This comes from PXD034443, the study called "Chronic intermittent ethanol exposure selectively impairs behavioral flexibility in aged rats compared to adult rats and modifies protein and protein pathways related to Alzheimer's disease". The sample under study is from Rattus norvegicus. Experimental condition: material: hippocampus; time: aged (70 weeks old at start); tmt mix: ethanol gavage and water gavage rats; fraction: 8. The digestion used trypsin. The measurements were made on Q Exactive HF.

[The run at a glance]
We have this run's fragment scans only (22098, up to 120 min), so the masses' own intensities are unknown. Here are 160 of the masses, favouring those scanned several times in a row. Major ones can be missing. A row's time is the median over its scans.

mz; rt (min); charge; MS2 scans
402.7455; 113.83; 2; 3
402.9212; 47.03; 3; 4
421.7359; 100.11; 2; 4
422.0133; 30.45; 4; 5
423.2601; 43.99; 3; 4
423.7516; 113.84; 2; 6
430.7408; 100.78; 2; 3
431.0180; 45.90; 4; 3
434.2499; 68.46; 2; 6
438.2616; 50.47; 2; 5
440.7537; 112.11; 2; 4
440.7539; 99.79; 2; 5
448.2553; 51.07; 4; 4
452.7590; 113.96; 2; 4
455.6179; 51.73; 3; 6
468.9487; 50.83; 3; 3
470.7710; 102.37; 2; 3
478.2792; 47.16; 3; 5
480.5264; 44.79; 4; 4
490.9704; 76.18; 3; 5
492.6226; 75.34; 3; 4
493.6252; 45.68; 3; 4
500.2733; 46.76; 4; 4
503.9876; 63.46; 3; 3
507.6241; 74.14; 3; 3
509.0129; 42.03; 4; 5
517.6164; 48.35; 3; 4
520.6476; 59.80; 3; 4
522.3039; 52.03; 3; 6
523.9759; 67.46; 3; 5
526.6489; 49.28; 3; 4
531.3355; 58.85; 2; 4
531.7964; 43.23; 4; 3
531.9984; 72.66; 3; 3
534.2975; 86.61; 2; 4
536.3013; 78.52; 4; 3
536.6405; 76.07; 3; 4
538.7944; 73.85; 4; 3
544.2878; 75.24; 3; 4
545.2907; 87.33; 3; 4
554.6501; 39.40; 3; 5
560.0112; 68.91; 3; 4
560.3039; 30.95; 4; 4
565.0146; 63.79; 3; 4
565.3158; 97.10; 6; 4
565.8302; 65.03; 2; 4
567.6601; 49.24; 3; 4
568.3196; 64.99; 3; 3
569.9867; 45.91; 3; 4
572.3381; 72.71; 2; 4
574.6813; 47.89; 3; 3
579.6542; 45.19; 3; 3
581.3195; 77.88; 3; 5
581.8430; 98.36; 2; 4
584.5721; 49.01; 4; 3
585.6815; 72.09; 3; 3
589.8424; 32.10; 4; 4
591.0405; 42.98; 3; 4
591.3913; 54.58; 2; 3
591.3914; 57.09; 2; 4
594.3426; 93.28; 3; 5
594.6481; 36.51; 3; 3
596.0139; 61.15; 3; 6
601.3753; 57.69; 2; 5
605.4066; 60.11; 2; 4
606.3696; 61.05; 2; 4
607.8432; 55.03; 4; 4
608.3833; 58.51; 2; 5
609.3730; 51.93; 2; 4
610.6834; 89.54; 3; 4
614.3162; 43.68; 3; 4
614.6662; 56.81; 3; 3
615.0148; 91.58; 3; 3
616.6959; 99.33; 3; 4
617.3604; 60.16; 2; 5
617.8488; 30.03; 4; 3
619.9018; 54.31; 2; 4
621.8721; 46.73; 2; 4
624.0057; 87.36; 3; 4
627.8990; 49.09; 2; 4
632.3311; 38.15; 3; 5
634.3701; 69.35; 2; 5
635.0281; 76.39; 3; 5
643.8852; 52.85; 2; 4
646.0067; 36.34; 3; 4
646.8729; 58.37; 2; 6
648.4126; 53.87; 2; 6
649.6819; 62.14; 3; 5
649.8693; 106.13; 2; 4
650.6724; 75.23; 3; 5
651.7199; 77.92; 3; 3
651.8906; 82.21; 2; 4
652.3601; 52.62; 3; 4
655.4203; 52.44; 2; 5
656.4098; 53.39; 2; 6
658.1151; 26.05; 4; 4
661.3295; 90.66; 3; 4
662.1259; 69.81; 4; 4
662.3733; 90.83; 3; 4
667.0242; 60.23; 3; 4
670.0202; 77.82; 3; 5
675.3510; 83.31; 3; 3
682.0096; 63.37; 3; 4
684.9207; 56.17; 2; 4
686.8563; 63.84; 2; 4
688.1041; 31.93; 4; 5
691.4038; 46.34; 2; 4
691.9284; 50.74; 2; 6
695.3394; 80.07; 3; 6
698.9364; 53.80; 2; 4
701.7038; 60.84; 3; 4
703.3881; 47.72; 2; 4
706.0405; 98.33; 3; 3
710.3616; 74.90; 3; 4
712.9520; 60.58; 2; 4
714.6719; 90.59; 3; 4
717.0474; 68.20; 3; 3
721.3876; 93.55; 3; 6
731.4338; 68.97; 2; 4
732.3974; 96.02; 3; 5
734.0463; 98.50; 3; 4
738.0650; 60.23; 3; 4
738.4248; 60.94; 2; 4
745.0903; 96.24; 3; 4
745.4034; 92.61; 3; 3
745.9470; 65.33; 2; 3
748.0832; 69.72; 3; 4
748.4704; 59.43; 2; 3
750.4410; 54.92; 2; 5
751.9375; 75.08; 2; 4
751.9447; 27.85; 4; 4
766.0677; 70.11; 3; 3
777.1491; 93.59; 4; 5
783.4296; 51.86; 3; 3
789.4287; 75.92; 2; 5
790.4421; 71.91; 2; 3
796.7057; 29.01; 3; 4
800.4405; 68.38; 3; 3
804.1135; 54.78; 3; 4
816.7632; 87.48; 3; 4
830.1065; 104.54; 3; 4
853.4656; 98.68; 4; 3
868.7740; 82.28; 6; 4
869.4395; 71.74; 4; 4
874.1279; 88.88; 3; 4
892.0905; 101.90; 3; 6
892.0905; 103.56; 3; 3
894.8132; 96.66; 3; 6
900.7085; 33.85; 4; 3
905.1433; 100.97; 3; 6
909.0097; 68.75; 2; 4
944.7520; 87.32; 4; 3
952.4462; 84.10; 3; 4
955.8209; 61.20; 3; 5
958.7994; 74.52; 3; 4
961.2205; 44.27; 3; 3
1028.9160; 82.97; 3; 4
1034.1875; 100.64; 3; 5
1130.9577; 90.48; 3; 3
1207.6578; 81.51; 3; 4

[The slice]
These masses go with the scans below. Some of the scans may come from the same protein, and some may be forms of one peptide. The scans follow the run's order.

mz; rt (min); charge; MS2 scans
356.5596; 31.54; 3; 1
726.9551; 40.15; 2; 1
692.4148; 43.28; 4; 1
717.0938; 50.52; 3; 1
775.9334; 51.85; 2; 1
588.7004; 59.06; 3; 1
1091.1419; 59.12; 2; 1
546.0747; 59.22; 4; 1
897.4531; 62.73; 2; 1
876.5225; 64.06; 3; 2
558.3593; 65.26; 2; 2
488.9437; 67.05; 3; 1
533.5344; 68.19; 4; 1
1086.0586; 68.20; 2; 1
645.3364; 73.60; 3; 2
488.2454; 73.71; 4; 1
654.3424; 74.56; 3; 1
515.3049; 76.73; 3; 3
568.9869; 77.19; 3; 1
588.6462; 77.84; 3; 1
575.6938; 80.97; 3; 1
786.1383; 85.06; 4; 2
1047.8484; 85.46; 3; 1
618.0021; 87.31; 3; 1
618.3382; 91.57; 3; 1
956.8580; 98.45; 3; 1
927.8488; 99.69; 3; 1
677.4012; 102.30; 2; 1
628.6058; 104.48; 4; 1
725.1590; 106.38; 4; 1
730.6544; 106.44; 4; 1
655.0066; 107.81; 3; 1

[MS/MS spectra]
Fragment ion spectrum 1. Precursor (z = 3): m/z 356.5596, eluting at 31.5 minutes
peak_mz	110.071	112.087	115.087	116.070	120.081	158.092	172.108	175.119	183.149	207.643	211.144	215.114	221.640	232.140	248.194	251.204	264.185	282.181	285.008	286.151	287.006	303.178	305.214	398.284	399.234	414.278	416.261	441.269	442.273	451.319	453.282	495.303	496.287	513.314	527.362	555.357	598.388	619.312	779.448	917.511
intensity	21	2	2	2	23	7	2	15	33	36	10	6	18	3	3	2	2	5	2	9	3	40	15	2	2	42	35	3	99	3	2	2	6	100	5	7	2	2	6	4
Proposed sequence: [TMTpro]-HIPIAGR - 99%
Protein: Actin-related protein 3 (Actr3, Q4V7C7)
Assignments:
| m/z | ion |
|---|---|
| 110.071 | imm H |
| 112.087 | imm R-NH3 |
| 158.092 | y1-NH3 |
| 175.119 | y1 |
| 183.149 | int(IP-CO) |
| 211.144 | int(IP) |
| 215.114 | y2-NH3 |
| 221.640 | b1^2 |
| 232.140 | y2 |
| 282.181 | int(PIA) |
| 286.151 | y3-NH3 |
| 303.178 | y3 |
| 305.214 | cleaved tag |
| 399.234 | y4-NH3 |
| 414.278 | a1 |
| 416.261 | y4 |
| 442.273 | b1 |
| 496.287 | y5-NH3 |
| 513.314 | y5 |
| 527.362 | a2 |
| 555.357 | b2 |

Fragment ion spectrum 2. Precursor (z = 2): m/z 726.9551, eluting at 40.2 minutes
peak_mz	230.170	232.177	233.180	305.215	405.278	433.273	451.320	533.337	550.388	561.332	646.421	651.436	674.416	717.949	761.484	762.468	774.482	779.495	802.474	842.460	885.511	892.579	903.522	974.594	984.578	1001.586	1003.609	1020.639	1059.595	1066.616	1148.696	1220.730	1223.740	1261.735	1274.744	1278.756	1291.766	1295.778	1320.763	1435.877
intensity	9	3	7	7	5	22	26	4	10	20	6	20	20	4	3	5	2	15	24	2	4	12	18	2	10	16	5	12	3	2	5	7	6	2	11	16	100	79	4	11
Proposed sequence: [TMTpro]-QQLQTVK[TMTpro] - 99%
Protein: Calcium-dependent secretion activator 1 (Cadps, Q62717)
Assignments:
| m/z | ion |
|---|---|
| 305.215 | cleaved tag |
| 405.278 | a1 |
| 433.273 | b1 |
| 451.320 | y1 |
| 533.337 | a2 |
| 550.388 | y2 |
| 561.332 | b2 |
| 646.421 | a3 |
| 651.436 | y3 |
| 674.416 | b3 |
| 717.949 | p-H2O^2 |
| 761.484 | y4-H2O |
| 762.468 | y4-NH3 |
| 774.482 | a4 |
| 779.495 | y4 |
| 802.474 | b4 |
| 885.511 | b5-H2O |
| 892.579 | y5 |
| 903.522 | b5 |
| 984.578 | b6-H2O |
| 1003.609 | y6-NH3 |
| 1020.639 | y6 |

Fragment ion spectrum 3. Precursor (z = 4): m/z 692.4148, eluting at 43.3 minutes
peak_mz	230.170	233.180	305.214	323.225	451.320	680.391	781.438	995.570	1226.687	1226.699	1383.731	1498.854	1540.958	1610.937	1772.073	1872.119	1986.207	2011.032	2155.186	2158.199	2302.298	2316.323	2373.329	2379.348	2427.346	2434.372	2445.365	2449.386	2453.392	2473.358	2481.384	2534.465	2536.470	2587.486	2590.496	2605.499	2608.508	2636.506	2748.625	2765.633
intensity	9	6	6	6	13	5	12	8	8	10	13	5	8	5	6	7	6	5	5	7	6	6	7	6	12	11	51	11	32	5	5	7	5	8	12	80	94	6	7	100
Proposed sequence: [TMTpro]-STGK[TMTpro]EN[Deamidated]K[TMTpro]ITITNDK[TMTpro] - 65%
Protein: Heat shock cognate 71 kDa protein (Hspa8, P63018) (or a close relative), if the peptide is right
Assignments:
| m/z | ion |
|---|---|
| 305.214 | cleaved tag |
| 451.320 | y1 |
| 680.391 | y3 |
| 781.438 | y4 |
| 995.570 | y6 |
| 1226.687 | b6 |
| 1540.958 | y8 |
| 1772.073 | b8 |
| 1986.207 | b10 |
| 2316.323 | b13 |

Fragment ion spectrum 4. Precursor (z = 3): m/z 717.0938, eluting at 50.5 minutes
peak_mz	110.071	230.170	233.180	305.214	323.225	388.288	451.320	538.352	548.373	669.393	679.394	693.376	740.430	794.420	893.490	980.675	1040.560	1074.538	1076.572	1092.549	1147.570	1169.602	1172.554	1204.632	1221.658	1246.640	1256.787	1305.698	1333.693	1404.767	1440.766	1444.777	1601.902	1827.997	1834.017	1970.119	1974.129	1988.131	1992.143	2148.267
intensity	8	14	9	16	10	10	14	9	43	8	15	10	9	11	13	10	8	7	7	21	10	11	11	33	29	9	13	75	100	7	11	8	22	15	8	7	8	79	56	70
Proposed sequence: [TMTpro]-TGTETVFEK[TMTpro]PK[TMTpro] - 99%
Protein: Musculoskeletal embryonic nuclear protein 1 (Mustn1, Q80XX4)
Assignments:
| m/z | ion |
|---|---|
| 305.214 | cleaved tag |
| 451.320 | y1 |
| 548.373 | y2 |
| 693.376 | b4 |
| 794.420 | b5 |
| 893.490 | b6 |
| 980.675 | y3 |
| 1040.560 | b7 |
| 1169.602 | b8 |
| 1256.787 | y5 |
| 1601.902 | b9 |

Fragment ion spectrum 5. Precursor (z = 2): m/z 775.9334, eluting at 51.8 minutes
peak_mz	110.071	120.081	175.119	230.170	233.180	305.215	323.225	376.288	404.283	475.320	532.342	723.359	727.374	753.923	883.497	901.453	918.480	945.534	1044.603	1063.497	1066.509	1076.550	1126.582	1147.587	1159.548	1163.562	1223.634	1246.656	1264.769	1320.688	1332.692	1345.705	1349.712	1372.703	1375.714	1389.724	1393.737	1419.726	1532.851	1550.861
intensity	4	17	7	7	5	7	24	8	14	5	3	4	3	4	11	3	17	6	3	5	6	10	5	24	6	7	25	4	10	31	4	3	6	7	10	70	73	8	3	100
Proposed sequence: [TMTpro]-VAGTPSGAVFGQR - 99%
Protein: Rho GTPase activating protein 25 (Arhgap25, A0A8I6A5M6)
Assignments:
| m/z | ion |
|---|---|
| 120.081 | imm F |
| 175.119 | y1 |
| 305.215 | cleaved tag |
| 376.288 | a1 |
| 404.283 | b1 |
| 475.320 | b2 |
| 532.342 | b3 |
| 901.453 | y9-NH3 |
| 918.480 | y9 |
| 945.534 | b8 |
| 1044.603 | b9 |
| 1076.550 | y11 |
| 1147.587 | y12 |
| 1550.861 | p |

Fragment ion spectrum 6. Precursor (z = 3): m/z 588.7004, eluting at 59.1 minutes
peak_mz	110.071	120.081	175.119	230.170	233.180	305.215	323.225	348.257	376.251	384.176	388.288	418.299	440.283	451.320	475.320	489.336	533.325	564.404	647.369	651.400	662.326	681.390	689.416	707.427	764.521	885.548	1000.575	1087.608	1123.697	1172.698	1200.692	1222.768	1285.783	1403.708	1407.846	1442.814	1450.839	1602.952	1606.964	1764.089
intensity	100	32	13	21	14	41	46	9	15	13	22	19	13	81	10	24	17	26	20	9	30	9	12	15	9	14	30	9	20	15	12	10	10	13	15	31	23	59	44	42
Proposed sequence: [TMTpro]-IRPVDDSLLK[TMTpro] - 99%
Protein: Mediator complex subunit 12L (Med12l, A0ABK0LFY8)
Assignments:
| m/z | ion |
|---|---|
| 305.215 | cleaved tag |
| 418.299 | b1 |
| 451.320 | y1 |
| 564.404 | y2 |
| 764.521 | y4 |
| 885.548 | b5 |
| 1000.575 | b6 |
| 1087.608 | b7 |
| 1172.698 | a8 |
| 1200.692 | b8 |
| 1764.089 | p |

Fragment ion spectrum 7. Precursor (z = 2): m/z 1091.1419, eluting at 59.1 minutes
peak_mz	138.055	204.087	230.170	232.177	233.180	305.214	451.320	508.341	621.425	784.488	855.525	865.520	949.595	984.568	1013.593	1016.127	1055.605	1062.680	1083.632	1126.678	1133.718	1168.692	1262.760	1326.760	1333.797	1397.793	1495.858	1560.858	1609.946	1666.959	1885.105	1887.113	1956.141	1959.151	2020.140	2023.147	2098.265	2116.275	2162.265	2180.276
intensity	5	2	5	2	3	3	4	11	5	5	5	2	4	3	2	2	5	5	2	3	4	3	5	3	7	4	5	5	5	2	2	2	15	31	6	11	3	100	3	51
Proposed sequence: [TMTpro]-M[Oxidation]K[TMTpro]EIAEAYLGK[TMTpro] - 99%
Protein: Heat shock cognate 71 kDa protein (Hspa8, P63018)
Assignments:
| m/z | ion |
|---|---|
| 305.214 | cleaved tag |
| 451.320 | y1 |
| 508.341 | y2 |
| 621.425 | y3 |
| 784.488 | y4 |
| 855.525 | y5 |
| 865.520 | y10^2 |
| 949.595 | b3-CH4SO |
| 984.568 | y6 |
| 1013.593 | b3 |
| 1055.605 | y7 |
| 1062.680 | b4-CH4SO |
| 1126.678 | b4 |
| 1133.718 | b5-CH4SO |
| 1168.692 | y8 |
| 1262.760 | b6-CH4SO |
| 1326.760 | b6 |
| 1333.797 | b7-CH4SO |
| 1397.793 | b7 |
| 1560.858 | b8 |
| 1609.946 | b9-CH4SO |
| 1666.959 | b10-CH4SO |

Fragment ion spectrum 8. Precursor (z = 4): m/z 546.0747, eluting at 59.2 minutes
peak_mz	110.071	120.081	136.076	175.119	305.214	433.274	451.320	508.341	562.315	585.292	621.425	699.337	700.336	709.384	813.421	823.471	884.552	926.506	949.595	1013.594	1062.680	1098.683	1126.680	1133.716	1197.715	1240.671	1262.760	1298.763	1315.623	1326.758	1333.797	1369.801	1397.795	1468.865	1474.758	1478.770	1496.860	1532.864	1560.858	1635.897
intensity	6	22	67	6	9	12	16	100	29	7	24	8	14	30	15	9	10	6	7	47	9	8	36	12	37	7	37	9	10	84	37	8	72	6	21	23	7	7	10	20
Same neutral mass as scan 7, at another charge and at about the same time. Shared peaks include scan 7's b3, b4, b6, b7, b8, y1, y2 and y3.
Proposed sequence: [TMTpro]-M[Oxidation]K[TMTpro]EIAEAYLGK[TMTpro] - 99%
Protein: Heat shock cognate 71 kDa protein (Hspa8, P63018)
Assignments:
| m/z | ion |
|---|---|
| 136.076 | imm Y |
| 305.214 | cleaved tag |
| 451.320 | y1 |
| 508.341 | y2 |
| 621.425 | y3 |
| 884.552 | b2 |
| 949.595 | b3-CH4SO |
| 1013.594 | b3 |
| 1062.680 | b4-CH4SO |
| 1098.683 | a4 |
| 1126.680 | b4 |
| 1133.716 | b5-CH4SO |
| 1197.715 | b5 |
| 1262.760 | b6-CH4SO |
| 1298.763 | a6 |
| 1326.758 | b6 |
| 1333.797 | b7-CH4SO |
| 1369.801 | a7 |
| 1397.795 | b7 |
| 1496.860 | b8-CH4SO |
| 1532.864 | a8 |
| 1560.858 | b8 |

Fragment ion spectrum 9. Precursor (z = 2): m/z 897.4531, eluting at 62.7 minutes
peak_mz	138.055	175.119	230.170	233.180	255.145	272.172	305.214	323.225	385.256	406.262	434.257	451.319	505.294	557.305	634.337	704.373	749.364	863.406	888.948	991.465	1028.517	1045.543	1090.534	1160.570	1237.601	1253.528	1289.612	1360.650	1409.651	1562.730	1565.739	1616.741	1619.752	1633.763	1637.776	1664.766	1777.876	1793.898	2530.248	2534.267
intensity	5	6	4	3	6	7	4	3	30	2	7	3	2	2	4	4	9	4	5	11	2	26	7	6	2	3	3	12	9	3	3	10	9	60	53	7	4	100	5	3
Proposed sequence: [TMTpro]-EAEDNQVFGDLPR - 99%
Protein: AKT1 substrate 1 (Proline-rich) (Predicted), isoform CRA_e (Akt1s1_predicted, A6JAT0)
Assignments:
| m/z | ion |
|---|---|
| 175.119 | y1 |
| 255.145 | y2-NH3 |
| 272.172 | y2 |
| 305.214 | cleaved tag |
| 385.256 | y3 |
| 406.262 | a1 |
| 434.257 | b1 |
| 505.294 | b2 |
| 557.305 | y5 |
| 634.337 | b3 |
| 704.373 | y6 |
| 749.364 | b4 |
| 863.406 | b5 |
| 888.948 | p-NH3^2 |
| 991.465 | b6 |
| 1028.517 | y9-NH3 |
| 1045.543 | y9 |
| 1090.534 | b7 |
| 1160.570 | y10 |
| 1237.601 | b8 |
| 1289.612 | y11 |
| 1360.650 | y12 |
| 1409.651 | b10 |
| 1793.898 | p |

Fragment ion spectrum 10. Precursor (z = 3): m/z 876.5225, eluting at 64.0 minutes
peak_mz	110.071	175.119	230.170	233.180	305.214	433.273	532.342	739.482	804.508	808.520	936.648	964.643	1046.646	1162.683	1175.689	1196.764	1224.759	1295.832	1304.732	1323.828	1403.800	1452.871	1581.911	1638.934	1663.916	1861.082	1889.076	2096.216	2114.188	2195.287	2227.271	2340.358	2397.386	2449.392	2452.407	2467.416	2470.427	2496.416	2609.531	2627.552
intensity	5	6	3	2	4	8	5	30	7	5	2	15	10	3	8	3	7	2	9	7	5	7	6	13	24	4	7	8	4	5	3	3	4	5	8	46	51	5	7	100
Proposed sequence: [TMTpro]-QVK[TMTpro]PYVEEGLHPQIIIR - 99%
Protein: T-complex protein 1 subunit eta (Cct7, A0A8I6AR12)
Assignments:
| m/z | ion |
|---|---|
| 110.071 | imm H |
| 175.119 | y1 |
| 305.214 | cleaved tag |
| 433.273 | b1 |
| 532.342 | b2 |
| 739.482 | y6 |
| 936.648 | a3 |
| 964.643 | b3 |
| 1046.646 | y9 |
| 1175.689 | y10 |
| 1196.764 | a5 |
| 1224.759 | b5 |
| 1295.832 | a6 |
| 1304.732 | y11 |
| 1323.828 | b6 |
| 1403.800 | y12 |
| 1452.871 | b7 |
| 1581.911 | b8 |
| 1638.934 | b9 |
| 1663.916 | y14 |
| 1861.082 | a11 |
| 1889.076 | b11 |
| 2096.216 | y15 |
| 2114.188 | b13 |
| 2195.287 | y16 |
| 2227.271 | b14 |
| 2340.358 | b15 |
| 2627.552 | p |

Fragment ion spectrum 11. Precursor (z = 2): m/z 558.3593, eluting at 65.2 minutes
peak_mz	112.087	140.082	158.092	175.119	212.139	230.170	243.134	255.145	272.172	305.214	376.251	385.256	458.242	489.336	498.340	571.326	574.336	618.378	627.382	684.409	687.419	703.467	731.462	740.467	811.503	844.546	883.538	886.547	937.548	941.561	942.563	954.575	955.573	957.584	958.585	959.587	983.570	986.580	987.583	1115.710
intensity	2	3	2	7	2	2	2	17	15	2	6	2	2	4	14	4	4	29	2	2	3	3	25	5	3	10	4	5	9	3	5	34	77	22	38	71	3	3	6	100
Proposed sequence: [TMTpro]-ALEIIPR - 99%
Protein: T-complex protein 1 subunit eta (Cct7, A0A8I6AR12)
Assignments:
| m/z | ion |
|---|---|
| 112.087 | imm R-NH3 |
| 158.092 | y1-NH3 |
| 175.119 | y1 |
| 255.145 | y2-NH3 |
| 272.172 | y2 |
| 305.214 | cleaved tag |
| 376.251 | b1 |
| 385.256 | y3 |
| 489.336 | b2 |
| 498.340 | y4 |
| 618.378 | b3 |
| 627.382 | y5 |
| 703.467 | a4 |
| 731.462 | b4 |
| 740.467 | y6 |
| 844.546 | b5 |
| 1115.710 | p |

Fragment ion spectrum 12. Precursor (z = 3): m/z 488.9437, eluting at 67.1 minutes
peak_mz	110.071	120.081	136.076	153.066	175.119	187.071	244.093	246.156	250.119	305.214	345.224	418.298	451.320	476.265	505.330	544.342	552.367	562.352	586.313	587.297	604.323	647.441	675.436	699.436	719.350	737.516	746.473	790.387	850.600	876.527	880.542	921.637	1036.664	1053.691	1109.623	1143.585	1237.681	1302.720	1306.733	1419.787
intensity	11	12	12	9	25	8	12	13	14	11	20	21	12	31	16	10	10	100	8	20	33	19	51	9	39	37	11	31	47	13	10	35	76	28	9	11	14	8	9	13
Proposed sequence: [TMTpro]-LSGLADQMVAR - 99%
Protein: CD2 antigen cytoplasmic tail-binding protein 2 (Cd2bp2, F7FJA7)
Assignments:
| m/z | ion |
|---|---|
| 175.119 | y1 |
| 187.071 | int(AD) |
| 244.093 | int(DQ) |
| 246.156 | y2 |
| 305.214 | cleaved tag |
| 345.224 | y3 |
| 418.298 | b1 |
| 476.265 | y4 |
| 505.330 | b2 |
| 544.342 | b3-H2O |
| 562.352 | b3 |
| 587.297 | y5-NH3 |
| 604.323 | y5 |
| 647.441 | a4 |
| 675.436 | b4 |
| 719.350 | y6 |
| 746.473 | b5 |
| 790.387 | y7 |

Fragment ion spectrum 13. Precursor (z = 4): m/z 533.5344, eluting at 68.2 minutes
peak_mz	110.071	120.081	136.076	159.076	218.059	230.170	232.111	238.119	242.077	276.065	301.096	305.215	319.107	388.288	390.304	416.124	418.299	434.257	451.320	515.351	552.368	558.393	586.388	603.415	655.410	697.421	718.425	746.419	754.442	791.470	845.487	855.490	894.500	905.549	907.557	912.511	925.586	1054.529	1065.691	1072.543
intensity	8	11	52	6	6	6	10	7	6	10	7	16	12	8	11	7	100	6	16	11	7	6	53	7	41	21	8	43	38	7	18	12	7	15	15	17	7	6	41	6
Proposed sequence: [TMTpro]-LPAC[Carbamidomethyl]VVDC[Carbamidomethyl]GTGYT[Dehydrated]K[TMTpro] - 60%
Protein: Actin-related protein 3 (Actr3, Q4V7C7), if the peptide is right
Assignments:
| m/z | ion |
|---|---|
| 136.076 | imm Y |
| 159.076 | int(GT) |
| 218.059 | int(C[Carbamidomethyl]G) |
| 276.065 | int(DC[Carbamidomethyl]) |
| 301.096 | int(C[Carbamidomethyl]GT-H2O) |
| 305.215 | cleaved tag |
| 319.107 | int(C[Carbamidomethyl]GT) |
| 390.304 | a1 |
| 418.299 | b1 |
| 451.320 | y1 |
| 515.351 | b2 |
| 558.393 | a3 |
| 586.388 | b3 |
| 697.421 | y3 |
| 718.425 | a4 |
| 746.419 | b4 |
| 754.442 | y4 |
| 845.487 | b5 |
| 855.490 | y5 |
| 894.500 | y6-H2O |
| 912.511 | y6 |
| 1054.529 | y7-H2O |
| 1072.543 | y7 |

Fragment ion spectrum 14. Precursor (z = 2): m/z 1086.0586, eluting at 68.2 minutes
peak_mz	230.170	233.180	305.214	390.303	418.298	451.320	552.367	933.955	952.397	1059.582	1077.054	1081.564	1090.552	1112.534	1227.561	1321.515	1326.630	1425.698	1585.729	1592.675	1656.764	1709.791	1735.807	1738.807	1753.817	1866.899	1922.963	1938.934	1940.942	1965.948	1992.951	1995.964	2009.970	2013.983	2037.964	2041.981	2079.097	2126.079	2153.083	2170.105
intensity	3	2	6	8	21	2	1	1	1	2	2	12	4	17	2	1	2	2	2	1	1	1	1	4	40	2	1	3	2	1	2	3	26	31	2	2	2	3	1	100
Proposed sequence: [TMTpro]-LPAC[Carbamidomethyl]VVDC[Carbamidomethyl]GTGYTK[TMTpro] + a sodium ion in place of a proton (+21.982 Da) (site open) - 90%
Protein: Actin-related protein 3 (Actr3, Q4V7C7)
Assignments:
| m/z | ion |
|---|---|
| 305.214 | cleaved tag |
| 390.303 | a1 |
| 418.298 | b1 |
| 451.320 | y1 |
| 552.367 | y2 |
| 1077.054 | p-H2O^2 |
| 1081.564 | b7 |
| 1090.552 | y7 |
| 1227.561 | y8 |
| 1326.630 | y9 |
| 1425.698 | y10 |
| 1585.729 | y11 |
| 1656.764 | y12 |
| 1735.807 | y13-H2O |
| 1753.817 | y13 |

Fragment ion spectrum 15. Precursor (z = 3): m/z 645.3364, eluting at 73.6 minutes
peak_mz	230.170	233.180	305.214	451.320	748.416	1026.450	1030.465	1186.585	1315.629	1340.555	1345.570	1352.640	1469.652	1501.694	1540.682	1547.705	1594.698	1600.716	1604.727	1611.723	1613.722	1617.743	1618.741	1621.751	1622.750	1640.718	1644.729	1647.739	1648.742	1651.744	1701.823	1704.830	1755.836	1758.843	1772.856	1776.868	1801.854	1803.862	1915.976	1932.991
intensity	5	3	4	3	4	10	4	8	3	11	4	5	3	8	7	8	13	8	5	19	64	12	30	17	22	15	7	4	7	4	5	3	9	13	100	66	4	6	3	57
Proposed sequence: none found

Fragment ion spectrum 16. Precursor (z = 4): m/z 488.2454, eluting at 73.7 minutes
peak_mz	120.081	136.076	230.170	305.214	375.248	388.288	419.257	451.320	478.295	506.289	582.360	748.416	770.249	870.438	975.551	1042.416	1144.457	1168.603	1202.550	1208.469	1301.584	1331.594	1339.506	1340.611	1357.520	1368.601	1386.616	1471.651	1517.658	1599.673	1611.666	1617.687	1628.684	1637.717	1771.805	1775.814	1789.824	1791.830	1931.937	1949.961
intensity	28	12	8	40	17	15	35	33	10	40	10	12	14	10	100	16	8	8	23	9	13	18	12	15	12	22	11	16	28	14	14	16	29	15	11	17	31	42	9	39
Proposed sequence: no peptide assigned

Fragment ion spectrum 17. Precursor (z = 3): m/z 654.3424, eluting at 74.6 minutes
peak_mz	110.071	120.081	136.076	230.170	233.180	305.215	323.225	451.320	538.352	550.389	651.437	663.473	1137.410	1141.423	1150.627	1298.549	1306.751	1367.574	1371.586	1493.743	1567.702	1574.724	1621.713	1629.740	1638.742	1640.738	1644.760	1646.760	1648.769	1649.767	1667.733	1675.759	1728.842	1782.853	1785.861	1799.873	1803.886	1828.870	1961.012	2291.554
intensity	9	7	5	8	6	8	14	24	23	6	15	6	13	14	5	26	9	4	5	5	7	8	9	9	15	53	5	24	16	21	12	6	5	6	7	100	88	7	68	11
Proposed sequence: [TMTpro]-YC[Carbamidomethyl]YIC[Carbamidomethyl]PDIVK[TMTpro] plus a sodium ion in place of a proton (+21.982 Da), site not determined - 40%
Protein: a variant or close relative of Actin-related protein 3 (Actr3, Q4V7C7), if the peptide is right
Assignments:
| m/z | ion |
|---|---|
| 136.076 | imm Y |
| 305.215 | cleaved tag |
| 451.320 | y1 |
| 550.389 | y2 |
| 663.473 | y3 |
| 1298.549 | b7 |
| 1493.743 | y9 |
| 1961.012 | p |

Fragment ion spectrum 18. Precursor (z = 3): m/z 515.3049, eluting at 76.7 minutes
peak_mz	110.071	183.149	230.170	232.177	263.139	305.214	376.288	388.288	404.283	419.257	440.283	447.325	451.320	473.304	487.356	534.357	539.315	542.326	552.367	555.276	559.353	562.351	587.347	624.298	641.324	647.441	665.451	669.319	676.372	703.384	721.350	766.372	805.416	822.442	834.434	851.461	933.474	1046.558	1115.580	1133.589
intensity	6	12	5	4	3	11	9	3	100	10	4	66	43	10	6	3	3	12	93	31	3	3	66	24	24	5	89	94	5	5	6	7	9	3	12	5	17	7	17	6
Proposed sequence: [TMTpro]-VC[Trioxidation]NPIITK[TMTpro] - 90%
Protein: Heat shock cognate 71 kDa protein (Hspa8, P63018)
Assignments:
| m/z | ion |
|---|---|
| 305.214 | cleaved tag |
| 376.288 | a1 |
| 404.283 | b1 |
| 451.320 | y1 |
| 534.357 | y2-H2O |
| 552.367 | y2 |
| 555.276 | b2 |
| 641.324 | a3 |
| 647.441 | y3-H2O |
| 665.451 | y3 |
| 669.319 | b3 |
| 766.372 | b4 |

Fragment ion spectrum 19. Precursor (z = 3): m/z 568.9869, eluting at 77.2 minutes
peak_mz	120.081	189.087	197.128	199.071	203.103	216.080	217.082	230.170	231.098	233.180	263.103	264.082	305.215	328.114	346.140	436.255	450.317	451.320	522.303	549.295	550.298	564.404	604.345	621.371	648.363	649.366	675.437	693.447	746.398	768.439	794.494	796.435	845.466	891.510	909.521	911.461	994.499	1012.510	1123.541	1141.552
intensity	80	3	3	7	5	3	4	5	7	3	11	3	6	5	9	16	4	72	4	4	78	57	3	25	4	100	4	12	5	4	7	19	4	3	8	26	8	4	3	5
Proposed sequence: [TMTpro]-MNVFDTELK[TMTpro] - 99%
Protein: Sarcoplasmic/endoplasmic reticulum calcium ATPase 2 (Atp2a2, P11507)
Assignments:
| m/z | ion |
|---|---|
| 120.081 | imm F |
| 189.087 | int(DT-CO) |
| 199.071 | int(DT-H2O) |
| 203.103 | int(TE-CO) |
| 217.082 | int(DT) |
| 231.098 | int(TE) |
| 263.103 | int(FD) |
| 305.215 | cleaved tag |
| 436.255 | b1 |
| 451.320 | y1 |
| 522.303 | a2 |
| 550.298 | b2 |
| 564.404 | y2 |
| 621.371 | a3 |
| 649.366 | b3 |
| 675.437 | y3-H2O |
| 693.447 | y3 |
| 768.439 | a4 |
| 794.494 | y4 |
| 796.435 | b4 |
| 891.510 | y5-H2O |
| 909.521 | y5 |
| 911.461 | b5 |
| 994.499 | b6-H2O |
| 1012.510 | b6 |
| 1123.541 | b7-H2O |
| 1141.552 | b7 |

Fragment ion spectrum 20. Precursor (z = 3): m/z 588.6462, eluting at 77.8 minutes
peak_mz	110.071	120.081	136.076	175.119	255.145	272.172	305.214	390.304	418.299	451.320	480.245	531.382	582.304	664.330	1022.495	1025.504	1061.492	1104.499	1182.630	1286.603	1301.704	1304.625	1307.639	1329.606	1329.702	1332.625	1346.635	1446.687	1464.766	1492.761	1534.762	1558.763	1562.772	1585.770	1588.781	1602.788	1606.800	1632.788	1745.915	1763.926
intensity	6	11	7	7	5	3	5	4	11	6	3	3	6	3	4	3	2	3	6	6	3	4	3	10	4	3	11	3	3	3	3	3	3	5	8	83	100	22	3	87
Proposed sequence: [TMTpro]-IPQSTLSEFYPR and a sodium ion in place of a proton (+21.982 Da), position not fixed by the fragments - 40%
Protein: V-type proton ATPase subunit B, brain isoform (Atp6v1b2, P62815), if the peptide is right
Assignments:
| m/z | ion |
|---|---|
| 120.081 | imm F |
| 136.076 | imm Y |
| 175.119 | y1 |
| 255.145 | y2-NH3 |
| 272.172 | y2 |
| 305.214 | cleaved tag |
| 390.304 | a1 |
| 418.299 | b1 |
| 582.304 | y4 |
| 1104.499 | y9-NH3 |
| 1182.630 | b8 |
| 1301.704 | a9 |
| 1329.606 | y11-NH3 |
| 1329.702 | b9 |
| 1346.635 | y11 |
| 1464.766 | a10 |
| 1492.761 | b10 |
| 1763.926 | p |

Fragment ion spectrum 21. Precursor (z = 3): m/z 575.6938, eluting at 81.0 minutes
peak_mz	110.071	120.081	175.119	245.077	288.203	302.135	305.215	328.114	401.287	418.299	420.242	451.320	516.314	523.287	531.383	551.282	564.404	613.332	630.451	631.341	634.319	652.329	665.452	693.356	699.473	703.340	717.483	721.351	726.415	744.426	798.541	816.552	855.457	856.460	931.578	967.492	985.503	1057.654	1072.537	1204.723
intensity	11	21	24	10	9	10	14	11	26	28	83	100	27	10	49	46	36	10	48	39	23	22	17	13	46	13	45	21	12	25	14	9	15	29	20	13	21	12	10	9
Proposed sequence: [TMTpro]-LIVSVDETIK[TMTpro] - 99%
Protein: T-complex protein 1 subunit eta (Cct7, A0A8I6AR12)
Assignments:
| m/z | ion |
|---|---|
| 245.077 | int(DE) |
| 302.135 | int(SVD) |
| 305.215 | cleaved tag |
| 418.299 | b1 |
| 451.320 | y1 |
| 531.383 | b2 |
| 564.404 | y2 |
| 630.451 | b3 |
| 665.452 | y3 |
| 699.473 | b4-H2O |
| 717.483 | b4 |
| 798.541 | b5-H2O |
| 816.552 | b5 |
| 931.578 | b6 |

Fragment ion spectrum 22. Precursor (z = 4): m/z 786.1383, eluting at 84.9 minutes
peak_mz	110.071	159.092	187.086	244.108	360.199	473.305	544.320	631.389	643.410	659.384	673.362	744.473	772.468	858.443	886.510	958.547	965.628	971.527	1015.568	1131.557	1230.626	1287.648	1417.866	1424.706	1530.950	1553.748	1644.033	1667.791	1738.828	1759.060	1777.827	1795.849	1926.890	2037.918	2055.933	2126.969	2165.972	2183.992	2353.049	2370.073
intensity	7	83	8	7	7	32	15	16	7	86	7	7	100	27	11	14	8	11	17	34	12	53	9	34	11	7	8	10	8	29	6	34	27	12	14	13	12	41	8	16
Proposed sequence: [TMTpro]-PAWLWGAEMGANEHGVC[Carbamidomethyl]IANEAINAR - 99%
Protein: Secernin-1 (Scrn1, Q6AY84)
Assignments:
| m/z | ion |
|---|---|
| 110.071 | imm H |
| 159.092 | imm W |
| 244.108 | int(WG) |
| 360.199 | y3 |
| 473.305 | b2 |
| 544.320 | y5 |
| 631.389 | a3 |
| 659.384 | b3 |
| 673.362 | y6 |
| 744.473 | a4 |
| 772.468 | b4 |
| 858.443 | y8 |
| 958.547 | b5 |
| 971.527 | y9 |
| 1015.568 | b6 |
| 1131.557 | y10 |
| 1230.626 | y11 |
| 1287.648 | y12 |
| 1424.706 | y13 |
| 1553.748 | y14 |
| 1667.791 | y15 |
| 1738.828 | y16 |
| 1777.827 | y17-H2O |
| 1795.849 | y17 |
| 1926.890 | y18 |
| 2037.918 | y19-H2O |
| 2055.933 | y19 |
| 2126.969 | y20 |
| 2165.972 | y21-H2O |
| 2183.992 | y21 |
| 2353.049 | y22-NH3 |
| 2370.073 | y22 |

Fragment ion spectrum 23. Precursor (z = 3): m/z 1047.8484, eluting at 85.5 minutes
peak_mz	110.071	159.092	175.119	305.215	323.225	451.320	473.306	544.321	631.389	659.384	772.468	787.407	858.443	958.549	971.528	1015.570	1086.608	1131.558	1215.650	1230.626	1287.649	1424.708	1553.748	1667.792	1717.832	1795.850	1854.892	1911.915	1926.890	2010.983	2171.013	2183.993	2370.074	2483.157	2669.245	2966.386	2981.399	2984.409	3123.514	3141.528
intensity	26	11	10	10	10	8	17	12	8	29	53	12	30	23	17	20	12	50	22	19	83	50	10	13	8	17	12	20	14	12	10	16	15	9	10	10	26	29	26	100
The same neutral mass as scan 22, at another charge. Recurring here: scan 22's y12, y13, y14, y15, y17, y18, y21 and y22.
Proposed sequence: [TMTpro]-PAWLWGAEMGANEHGVC[Carbamidomethyl]IANEAINAR - 99%
Protein: Secernin-1 (Scrn1, Q6AY84)
Assignments:
| m/z | ion |
|---|---|
| 110.071 | imm H |
| 159.092 | imm W |
| 175.119 | y1 |
| 305.215 | cleaved tag |
| 473.306 | b2 |
| 544.321 | y5 |
| 631.389 | a3 |
| 659.384 | b3 |
| 772.468 | b4 |
| 787.407 | y7 |
| 858.443 | y8 |
| 958.549 | b5 |
| 971.528 | y9 |
| 1015.570 | b6 |
| 1086.608 | b7 |
| 1131.558 | y10 |
| 1215.650 | b8 |
| 1230.626 | y11 |
| 1287.649 | y12 |
| 1424.708 | y13 |
| 1553.748 | y14 |
| 1667.792 | y15 |
| 1717.832 | b13 |
| 1795.850 | y17 |
| 1854.892 | b14 |
| 1911.915 | b15 |
| 1926.890 | y18 |
| 2010.983 | b16 |
| 2171.013 | b17 |
| 2183.993 | y21 |
| 2370.074 | y22 |
| 2483.157 | y23 |
| 2669.245 | b22 |
| 3141.528 | p |

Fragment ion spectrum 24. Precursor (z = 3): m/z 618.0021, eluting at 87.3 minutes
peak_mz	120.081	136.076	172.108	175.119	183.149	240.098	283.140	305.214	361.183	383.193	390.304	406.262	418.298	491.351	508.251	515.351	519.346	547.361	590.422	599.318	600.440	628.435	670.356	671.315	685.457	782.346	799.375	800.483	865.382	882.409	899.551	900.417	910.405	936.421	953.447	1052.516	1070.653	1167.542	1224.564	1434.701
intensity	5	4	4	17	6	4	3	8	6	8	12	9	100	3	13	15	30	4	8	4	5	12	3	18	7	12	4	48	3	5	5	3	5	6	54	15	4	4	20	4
Proposed sequence: [TMTpro]-LPIGDVAT[Dehydrated]QYFADR - 90%
Protein: T-complex protein 1 subunit eta (Cct7, A0A8I6AR12)
Assignments:
| m/z | ion |
|---|---|
| 120.081 | imm F |
| 136.076 | imm Y |
| 175.119 | y1 |
| 283.140 | int(AT[Dehydrated]Q) |
| 305.214 | cleaved tag |
| 361.183 | y3 |
| 383.193 | int(PIGD) |
| 390.304 | a1 |
| 418.298 | b1 |
| 508.251 | y4 |
| 515.351 | b2 |
| 600.440 | a3 |
| 628.435 | b3 |
| 671.315 | y5 |
| 685.457 | b4 |
| 782.346 | y6-NH3 |
| 799.375 | y6 |
| 800.483 | b5 |
| 865.382 | y7-NH3 |
| 882.409 | y7 |
| 899.551 | b6 |
| 936.421 | y8-NH3 |
| 953.447 | y8 |
| 1052.516 | y9 |
| 1167.542 | y10 |
| 1224.564 | y11 |
| 1434.701 | y13 |

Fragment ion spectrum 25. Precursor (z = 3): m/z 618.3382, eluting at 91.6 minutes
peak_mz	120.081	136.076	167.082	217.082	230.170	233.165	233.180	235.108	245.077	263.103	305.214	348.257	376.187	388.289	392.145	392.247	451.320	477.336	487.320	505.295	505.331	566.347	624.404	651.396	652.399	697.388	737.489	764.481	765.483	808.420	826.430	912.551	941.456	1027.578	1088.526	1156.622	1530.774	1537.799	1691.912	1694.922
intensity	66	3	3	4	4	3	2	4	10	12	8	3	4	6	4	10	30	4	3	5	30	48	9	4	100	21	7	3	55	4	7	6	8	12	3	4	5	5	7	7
Proposed sequence: [TMTpro]-SIFIFDEMDK[TMTpro] - 50%; alternatively [TMTpro]-SLFLFDEMDK[TMTpro] - 50%
Protein: Torsin-1A (Tor1a, Q68G38) (or a close relative)
Assignments for the leading candidate:
| m/z | ion |
|---|---|
| 120.081 | imm F |
| 217.082 | int(DE-CO) |
| 235.108 | int(FD-CO) |
| 245.077 | int(DE) |
| 263.103 | int(FD) |
| 305.214 | cleaved tag |
| 376.187 | int(IFD) |
| 392.145 | int(FDE) |
| 392.247 | b1 |
| 451.320 | y1 |
| 477.336 | a2 |
| 487.320 | b2-H2O |
| 505.331 | b2 |
| 566.347 | y2 |
| 624.404 | a3 |
| 652.399 | b3 |
| 697.388 | y3 |
| 737.489 | a4 |
| 765.483 | b4 |
| 808.420 | y4-H2O |
| 826.430 | y4 |
| 912.551 | b5 |
| 941.456 | y5 |
| 1027.578 | b6 |
| 1088.526 | y6 |
| 1156.622 | b7 |

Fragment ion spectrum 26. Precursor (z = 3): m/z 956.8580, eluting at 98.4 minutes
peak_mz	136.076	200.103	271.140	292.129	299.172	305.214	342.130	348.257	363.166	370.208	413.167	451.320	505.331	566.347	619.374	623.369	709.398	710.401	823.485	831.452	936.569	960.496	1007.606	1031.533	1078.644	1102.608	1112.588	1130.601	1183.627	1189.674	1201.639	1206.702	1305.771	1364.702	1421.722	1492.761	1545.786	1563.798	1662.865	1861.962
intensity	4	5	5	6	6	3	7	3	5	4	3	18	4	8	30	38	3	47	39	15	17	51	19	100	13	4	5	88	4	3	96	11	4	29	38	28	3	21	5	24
Proposed sequence: [TMTpro]-SINPDEAVAYGAAVQAAILSGDK[TMTpro] - 99%
Protein: Heat shock cognate 71 kDa protein (Hspa8, P63018)
Assignments:
| m/z | ion |
|---|---|
| 136.076 | imm Y |
| 200.103 | int(QA) |
| 271.140 | int(QAA) |
| 292.129 | int(AYG) |
| 299.172 | int(AVQ) |
| 305.214 | cleaved tag |
| 342.130 | int(PDE) |
| 363.166 | int(AYGA) |
| 370.208 | int(AAVQ) |
| 413.167 | int(PDEA) |
| 451.320 | y1 |
| 505.331 | b2 |
| 566.347 | y2 |
| 619.374 | b3 |
| 623.369 | y3 |
| 710.401 | y4 |
| 823.485 | y5 |
| 831.452 | b5 |
| 936.569 | y6 |
| 960.496 | b6 |
| 1007.606 | y7 |
| 1031.533 | b7 |
| 1078.644 | y8 |
| 1102.608 | a8 |
| 1112.588 | b8-H2O |
| 1130.601 | b8 |
| 1183.627 | b9-H2O |
| 1189.674 | y9-NH3 |
| 1201.639 | b9 |
| 1206.702 | y9 |
| 1305.771 | y10 |
| 1364.702 | b10 |
| 1421.722 | b11 |
| 1492.761 | b12 |
| 1545.786 | b13-H2O |
| 1563.798 | b13 |
| 1662.865 | b14 |
| 1861.962 | b16 |

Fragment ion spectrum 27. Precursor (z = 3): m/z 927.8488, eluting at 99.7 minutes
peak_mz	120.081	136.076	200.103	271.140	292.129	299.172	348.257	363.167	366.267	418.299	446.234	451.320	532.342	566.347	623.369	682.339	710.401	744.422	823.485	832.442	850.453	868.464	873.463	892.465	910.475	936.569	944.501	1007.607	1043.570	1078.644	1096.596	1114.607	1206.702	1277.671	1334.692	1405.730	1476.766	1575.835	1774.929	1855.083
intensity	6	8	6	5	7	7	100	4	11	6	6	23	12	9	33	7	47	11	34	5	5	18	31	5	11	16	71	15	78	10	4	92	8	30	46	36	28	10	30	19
Against scan 26, this peptide measures about 87.03 Da lighter. The peaks in common include scan 26's y2, y3, y4, y5, y6, y7, y8 and y9. Moved by the same mass: scan 26's b2 to 418.299 (b1 here), b3 to 532.342 (b2 here), b5 to 744.422 (b4 here), b6 to 873.463 (b5 here), b7 to 944.501 (b6 here).
Proposed sequence: [TMTpro]-INPDEAVAYGAAVQAAILSGDK[TMTpro] - 99%
Protein: Heat shock cognate 71 kDa protein (Hspa8, P63018)
Assignments:
| m/z | ion |
|---|---|
| 136.076 | imm Y |
| 200.103 | int(QA) |
| 271.140 | int(QAA) |
| 292.129 | int(AYG) |
| 299.172 | int(AVQ) |
| 363.167 | int(AYGA) |
| 418.299 | b1 |
| 451.320 | y1 |
| 532.342 | b2 |
| 566.347 | y2 |
| 623.369 | y3 |
| 710.401 | y4 |
| 744.422 | b4 |
| 823.485 | y5 |
| 873.463 | b5 |
| 936.569 | y6 |
| 944.501 | b6 |
| 1007.607 | y7 |
| 1043.570 | b7 |
| 1078.644 | y8 |
| 1096.596 | b8-H2O |
| 1114.607 | b8 |
| 1206.702 | y9 |
| 1277.671 | b9 |
| 1334.692 | b10 |
| 1405.730 | b11 |
| 1476.766 | b12 |
| 1575.835 | b13 |
| 1774.929 | b15 |

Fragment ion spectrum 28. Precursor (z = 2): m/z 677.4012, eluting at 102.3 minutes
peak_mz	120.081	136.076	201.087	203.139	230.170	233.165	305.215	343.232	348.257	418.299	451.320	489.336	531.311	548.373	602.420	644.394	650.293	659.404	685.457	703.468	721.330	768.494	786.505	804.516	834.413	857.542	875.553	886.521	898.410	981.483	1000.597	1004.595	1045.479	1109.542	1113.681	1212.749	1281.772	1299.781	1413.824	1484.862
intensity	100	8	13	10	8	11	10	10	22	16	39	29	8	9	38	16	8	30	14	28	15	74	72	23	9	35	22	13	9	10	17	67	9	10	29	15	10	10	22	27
Proposed sequence: [TMTpro]-LALTTAEFLA - 99%
Protein: V-type proton ATPase subunit B, brain isoform (Atp6v1b2, P62815)
Assignments:
| m/z | ion |
|---|---|
| 120.081 | imm F |
| 201.087 | int(AE) |
| 203.139 | y2 |
| 305.215 | cleaved tag |
| 418.299 | b1 |
| 489.336 | b2 |
| 602.420 | b3 |
| 685.457 | b4-H2O |
| 703.468 | b4 |
| 786.505 | b5-H2O |
| 804.516 | b5 |
| 857.542 | b6-H2O |
| 875.553 | b6 |
| 1004.595 | b7 |

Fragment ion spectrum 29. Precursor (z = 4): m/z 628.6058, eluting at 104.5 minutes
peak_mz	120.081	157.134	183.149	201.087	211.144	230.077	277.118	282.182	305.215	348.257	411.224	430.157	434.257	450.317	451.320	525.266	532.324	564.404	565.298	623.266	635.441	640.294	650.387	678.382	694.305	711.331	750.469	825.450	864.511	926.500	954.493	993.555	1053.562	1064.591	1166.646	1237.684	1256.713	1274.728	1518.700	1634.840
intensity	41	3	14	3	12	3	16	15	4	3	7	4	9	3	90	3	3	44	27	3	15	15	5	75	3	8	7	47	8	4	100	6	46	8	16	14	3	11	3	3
Proposed sequence: [TMTpro]-EMIFEVLAPLAENDAIK[TMTpro] - 99%
Protein: Rap1 GTPase-GDP dissociation stimulator 1 (Rap1gds1, A0A0G2K1D2)
Assignments:
| m/z | ion |
|---|---|
| 120.081 | imm F |
| 183.149 | int(PL-CO) |
| 201.087 | int(AE) |
| 211.144 | int(PL) |
| 230.077 | int(ND) |
| 277.118 | int(FE) |
| 282.182 | int(LAP) |
| 305.215 | cleaved tag |
| 411.224 | int(PLAE) |
| 430.157 | int(AEND) |
| 434.257 | b1 |
| 451.320 | y1 |
| 525.266 | int(PLAEN) |
| 564.404 | y2 |
| 565.298 | b2 |
| 635.441 | y3 |
| 640.294 | int(PLAEND) |
| 650.387 | a3 |
| 678.382 | b3 |
| 750.469 | y4 |
| 825.450 | b4 |
| 864.511 | y5 |
| 926.500 | a5 |
| 954.493 | b5 |
| 993.555 | y6 |
| 1053.562 | b6 |
| 1064.591 | y7 |
| 1166.646 | b7 |
| 1237.684 | b8 |
| 1256.713 | y9-H2O |
| 1274.728 | y9 |

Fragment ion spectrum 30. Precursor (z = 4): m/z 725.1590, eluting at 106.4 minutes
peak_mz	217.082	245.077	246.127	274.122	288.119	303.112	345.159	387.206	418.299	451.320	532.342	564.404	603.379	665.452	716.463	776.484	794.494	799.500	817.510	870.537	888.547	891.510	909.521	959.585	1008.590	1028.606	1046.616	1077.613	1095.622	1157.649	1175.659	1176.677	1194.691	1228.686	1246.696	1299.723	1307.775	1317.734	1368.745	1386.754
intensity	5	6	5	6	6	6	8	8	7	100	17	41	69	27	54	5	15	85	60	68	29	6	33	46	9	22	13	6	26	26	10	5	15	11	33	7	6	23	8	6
Relative to scan 21, the neutral mass is about 1172.55 Da heavier. Shared peaks include scan 21's b1, y1, y2 and y3.
Proposed sequence: [TMTpro]-INALTAASEAAC[Carbamidomethyl]LIVSVDETIK[TMTpro] - 99%
Protein: T-complex protein 1 subunit eta (Cct7, A0A8I6AR12)
Assignments:
| m/z | ion |
|---|---|
| 217.082 | int(SE) |
| 245.077 | int(DE) |
| 246.127 | int(C[Carbamidomethyl]L-CO) |
| 274.122 | int(C[Carbamidomethyl]L) |
| 288.119 | int(ASE) |
| 303.112 | int(AAC[Carbamidomethyl]) |
| 345.159 | int(AC[Carbamidomethyl]L) |
| 387.206 | int(C[Carbamidomethyl]LI) |
| 418.299 | b1 |
| 451.320 | y1 |
| 532.342 | b2 |
| 564.404 | y2 |
| 603.379 | b3 |
| 665.452 | y3 |
| 716.463 | b4 |
| 776.484 | y4-H2O |
| 794.494 | y4 |
| 799.500 | b5-H2O |
| 817.510 | b5 |
| 870.537 | b6-H2O |
| 888.547 | b6 |
| 891.510 | y5-H2O |
| 909.521 | y5 |
| 959.585 | b7 |
| 1008.590 | y6 |
| 1028.606 | b8-H2O |
| 1046.616 | b8 |
| 1077.613 | y7-H2O |
| 1095.622 | y7 |
| 1157.649 | b9-H2O |
| 1175.659 | b9 |
| 1176.677 | y8-H2O |
| 1194.691 | y8 |
| 1228.686 | b10-H2O |
| 1246.696 | b10 |
| 1299.723 | b11-H2O |
| 1307.775 | y9 |
| 1317.734 | b11 |

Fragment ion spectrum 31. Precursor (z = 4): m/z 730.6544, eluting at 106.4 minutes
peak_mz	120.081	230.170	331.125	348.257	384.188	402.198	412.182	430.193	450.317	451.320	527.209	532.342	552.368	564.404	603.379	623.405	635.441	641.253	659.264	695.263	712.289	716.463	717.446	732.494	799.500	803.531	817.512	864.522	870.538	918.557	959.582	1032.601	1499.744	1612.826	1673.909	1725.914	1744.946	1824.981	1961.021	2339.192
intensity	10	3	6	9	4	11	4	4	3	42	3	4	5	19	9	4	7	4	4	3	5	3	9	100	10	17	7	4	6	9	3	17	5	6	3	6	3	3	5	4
Proposed sequence: unknown

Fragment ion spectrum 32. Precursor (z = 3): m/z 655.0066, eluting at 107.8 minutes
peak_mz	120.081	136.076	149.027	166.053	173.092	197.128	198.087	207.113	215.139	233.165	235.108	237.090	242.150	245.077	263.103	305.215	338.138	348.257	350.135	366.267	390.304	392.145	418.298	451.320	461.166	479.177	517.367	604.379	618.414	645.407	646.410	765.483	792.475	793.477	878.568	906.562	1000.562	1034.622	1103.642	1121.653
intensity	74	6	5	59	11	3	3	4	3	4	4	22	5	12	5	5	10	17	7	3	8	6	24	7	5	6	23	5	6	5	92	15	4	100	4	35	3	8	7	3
Proposed sequence: [TMTpro]-IVEFLQSFDEITAM[Oxidation] - 99%
Protein: Sarcoplasmic/endoplasmic reticulum calcium ATPase 2 (Atp2a2, P11507)
Assignments:
| m/z | ion |
|---|---|
| 120.081 | imm F |
| 166.053 | y1 |
| 173.092 | y2-CH4SO |
| 197.128 | int(IT-H2O) |
| 207.113 | int(SF-CO) |
| 215.139 | int(IT) |
| 235.108 | int(SF) |
| 237.090 | y2 |
| 242.150 | int(LQ) |
| 245.077 | int(DE) |
| 263.103 | int(FD) |
| 305.215 | cleaved tag |
| 338.138 | y3 |
| 350.135 | int(SFD) |
| 390.304 | a1 |
| 392.145 | int(FDE) |
| 418.298 | b1 |
| 479.177 | int(SFDE) |
| 517.367 | b2 |
| 618.414 | a3 |
| 646.410 | b3 |
| 765.483 | a4 |
| 793.477 | b4 |
| 878.568 | a5 |
| 906.562 | b5 |
| 1034.622 | b6 |
| 1103.642 | b7-H2O |
| 1121.653 | b7 |

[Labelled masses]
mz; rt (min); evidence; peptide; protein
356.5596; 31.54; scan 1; [TMTpro]-HIPIAGR; Actr3
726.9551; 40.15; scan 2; [TMTpro]-QQLQTVK[TMTpro]; Cadps
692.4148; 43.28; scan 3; [TMTpro]-STGK[TMTpro]EN[Deamidated]K[TMTpro]ITITNDK[TMTpro] (uncertain); Hspa8 (or a close relative), if the peptide is right
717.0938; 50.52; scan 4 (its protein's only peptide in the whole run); [TMTpro]-TGTETVFEK[TMTpro]PK[TMTpro]; Mustn1 (rests on one peptide)
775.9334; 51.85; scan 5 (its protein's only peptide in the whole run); [TMTpro]-VAGTPSGAVFGQR; Arhgap25 (rests on one peptide)
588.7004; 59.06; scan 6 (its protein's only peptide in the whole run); [TMTpro]-IRPVDDSLLK[TMTpro]; Med12l (rests on one peptide)
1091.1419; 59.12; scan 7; [TMTpro]-M[Oxidation]K[TMTpro]EIAEAYLGK[TMTpro]; Hspa8
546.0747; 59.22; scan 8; [TMTpro]-M[Oxidation]K[TMTpro]EIAEAYLGK[TMTpro]; Hspa8
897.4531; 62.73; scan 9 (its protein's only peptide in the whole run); [TMTpro]-EAEDNQVFGDLPR; AKT1 substrate 1 (Proline-rich) (Predicted), isoform CRA_e (A6JAT0) (rests on one peptide)
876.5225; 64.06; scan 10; [TMTpro]-QVK[TMTpro]PYVEEGLHPQIIIR; Cct7
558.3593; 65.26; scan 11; [TMTpro]-ALEIIPR; Cct7
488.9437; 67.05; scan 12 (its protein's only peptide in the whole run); [TMTpro]-LSGLADQMVAR; Cd2bp2 (rests on one peptide)
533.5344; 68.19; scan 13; [TMTpro]-LPAC[Carbamidomethyl]VVDC[Carbamidomethyl]GTGYT[Dehydrated]K[TMTpro] (uncertain); Actr3, if the peptide is right
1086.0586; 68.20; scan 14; [TMTpro]-LPAC[Carbamidomethyl]VVDC[Carbamidomethyl]GTGYTK[TMTpro] with a sodium ion in place of a proton (+21.982 Da); the site is not settled; Actr3
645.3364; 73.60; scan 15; unassigned; -
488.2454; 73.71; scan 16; unassigned; -
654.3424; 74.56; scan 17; [TMTpro]-YC[Carbamidomethyl]YIC[Carbamidomethyl]PDIVK[TMTpro] with a sodium ion in place of a proton (+21.982 Da); the site is not settled (only a guess); a variant or close relative of Actr3, if the peptide is right
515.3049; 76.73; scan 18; [TMTpro]-VC[Trioxidation]NPIITK[TMTpro]; Hspa8
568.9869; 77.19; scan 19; [TMTpro]-MNVFDTELK[TMTpro]; Atp2a2
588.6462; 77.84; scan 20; [TMTpro]-IPQSTLSEFYPR and a sodium ion in place of a proton (+21.982 Da), position not fixed by the fragments (only a guess); Atp6v1b2, if the peptide is right
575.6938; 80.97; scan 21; [TMTpro]-LIVSVDETIK[TMTpro]; Cct7
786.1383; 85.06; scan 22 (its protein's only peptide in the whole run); [TMTpro]-PAWLWGAEMGANEHGVC[Carbamidomethyl]IANEAINAR; Scrn1 (rests on one peptide)
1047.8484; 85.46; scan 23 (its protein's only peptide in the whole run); [TMTpro]-PAWLWGAEMGANEHGVC[Carbamidomethyl]IANEAINAR; Scrn1 (rests on one peptide)
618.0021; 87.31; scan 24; [TMTpro]-LPIGDVAT[Dehydrated]QYFADR; Cct7
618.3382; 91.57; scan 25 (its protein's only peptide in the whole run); [TMTpro]-SIFIFDEMDK[TMTpro] (I or L uncertain); Tor1a (or a close relative) (rests on one peptide)
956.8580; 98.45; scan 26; [TMTpro]-SINPDEAVAYGAAVQAAILSGDK[TMTpro]; Hspa8
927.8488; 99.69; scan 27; [TMTpro]-INPDEAVAYGAAVQAAILSGDK[TMTpro]; Hspa8
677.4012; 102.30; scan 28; [TMTpro]-LALTTAEFLA; Atp6v1b2
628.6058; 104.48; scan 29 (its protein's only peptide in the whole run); [TMTpro]-EMIFEVLAPLAENDAIK[TMTpro]; Rap1gds1 (rests on one peptide)
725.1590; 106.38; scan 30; [TMTpro]-INALTAASEAAC[Carbamidomethyl]LIVSVDETIK[TMTpro]; Cct7
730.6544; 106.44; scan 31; unassigned; -
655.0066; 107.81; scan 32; [TMTpro]-IVEFLQSFDEITAM[Oxidation]; Atp2a2

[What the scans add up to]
- Scans 1 and 14: 2 peptides of Actin-related protein 3 (Actr3, Q4V7C7). These scans cover residues 5-18 and 192-198 of its 418 residues. Scans 13 and 17 may belong here too.
- Scans 7, 8, 18, 26 and 27: 4 peptides of Heat shock cognate 71 kDa protein (Hspa8, P63018). These scans cover residues 127-137, 362-384 and 602-609 of its 646 residues. Scan 3 may belong here too.
- Scans 10, 11, 21, 24 and 30: 5 peptides of T-complex protein 1 subunit eta (Cct7, A0A8I6AR12). These scans cover residues 107-123, 293-306, 441-447 and 500-521 of its 544 residues.
- Scans 19 and 32: 2 peptides of Sarcoplasmic/endoplasmic reticulum calcium ATPase 2 (Atp2a2, P11507). These scans cover residues 452-460 and 686-699 of its 1043 residues.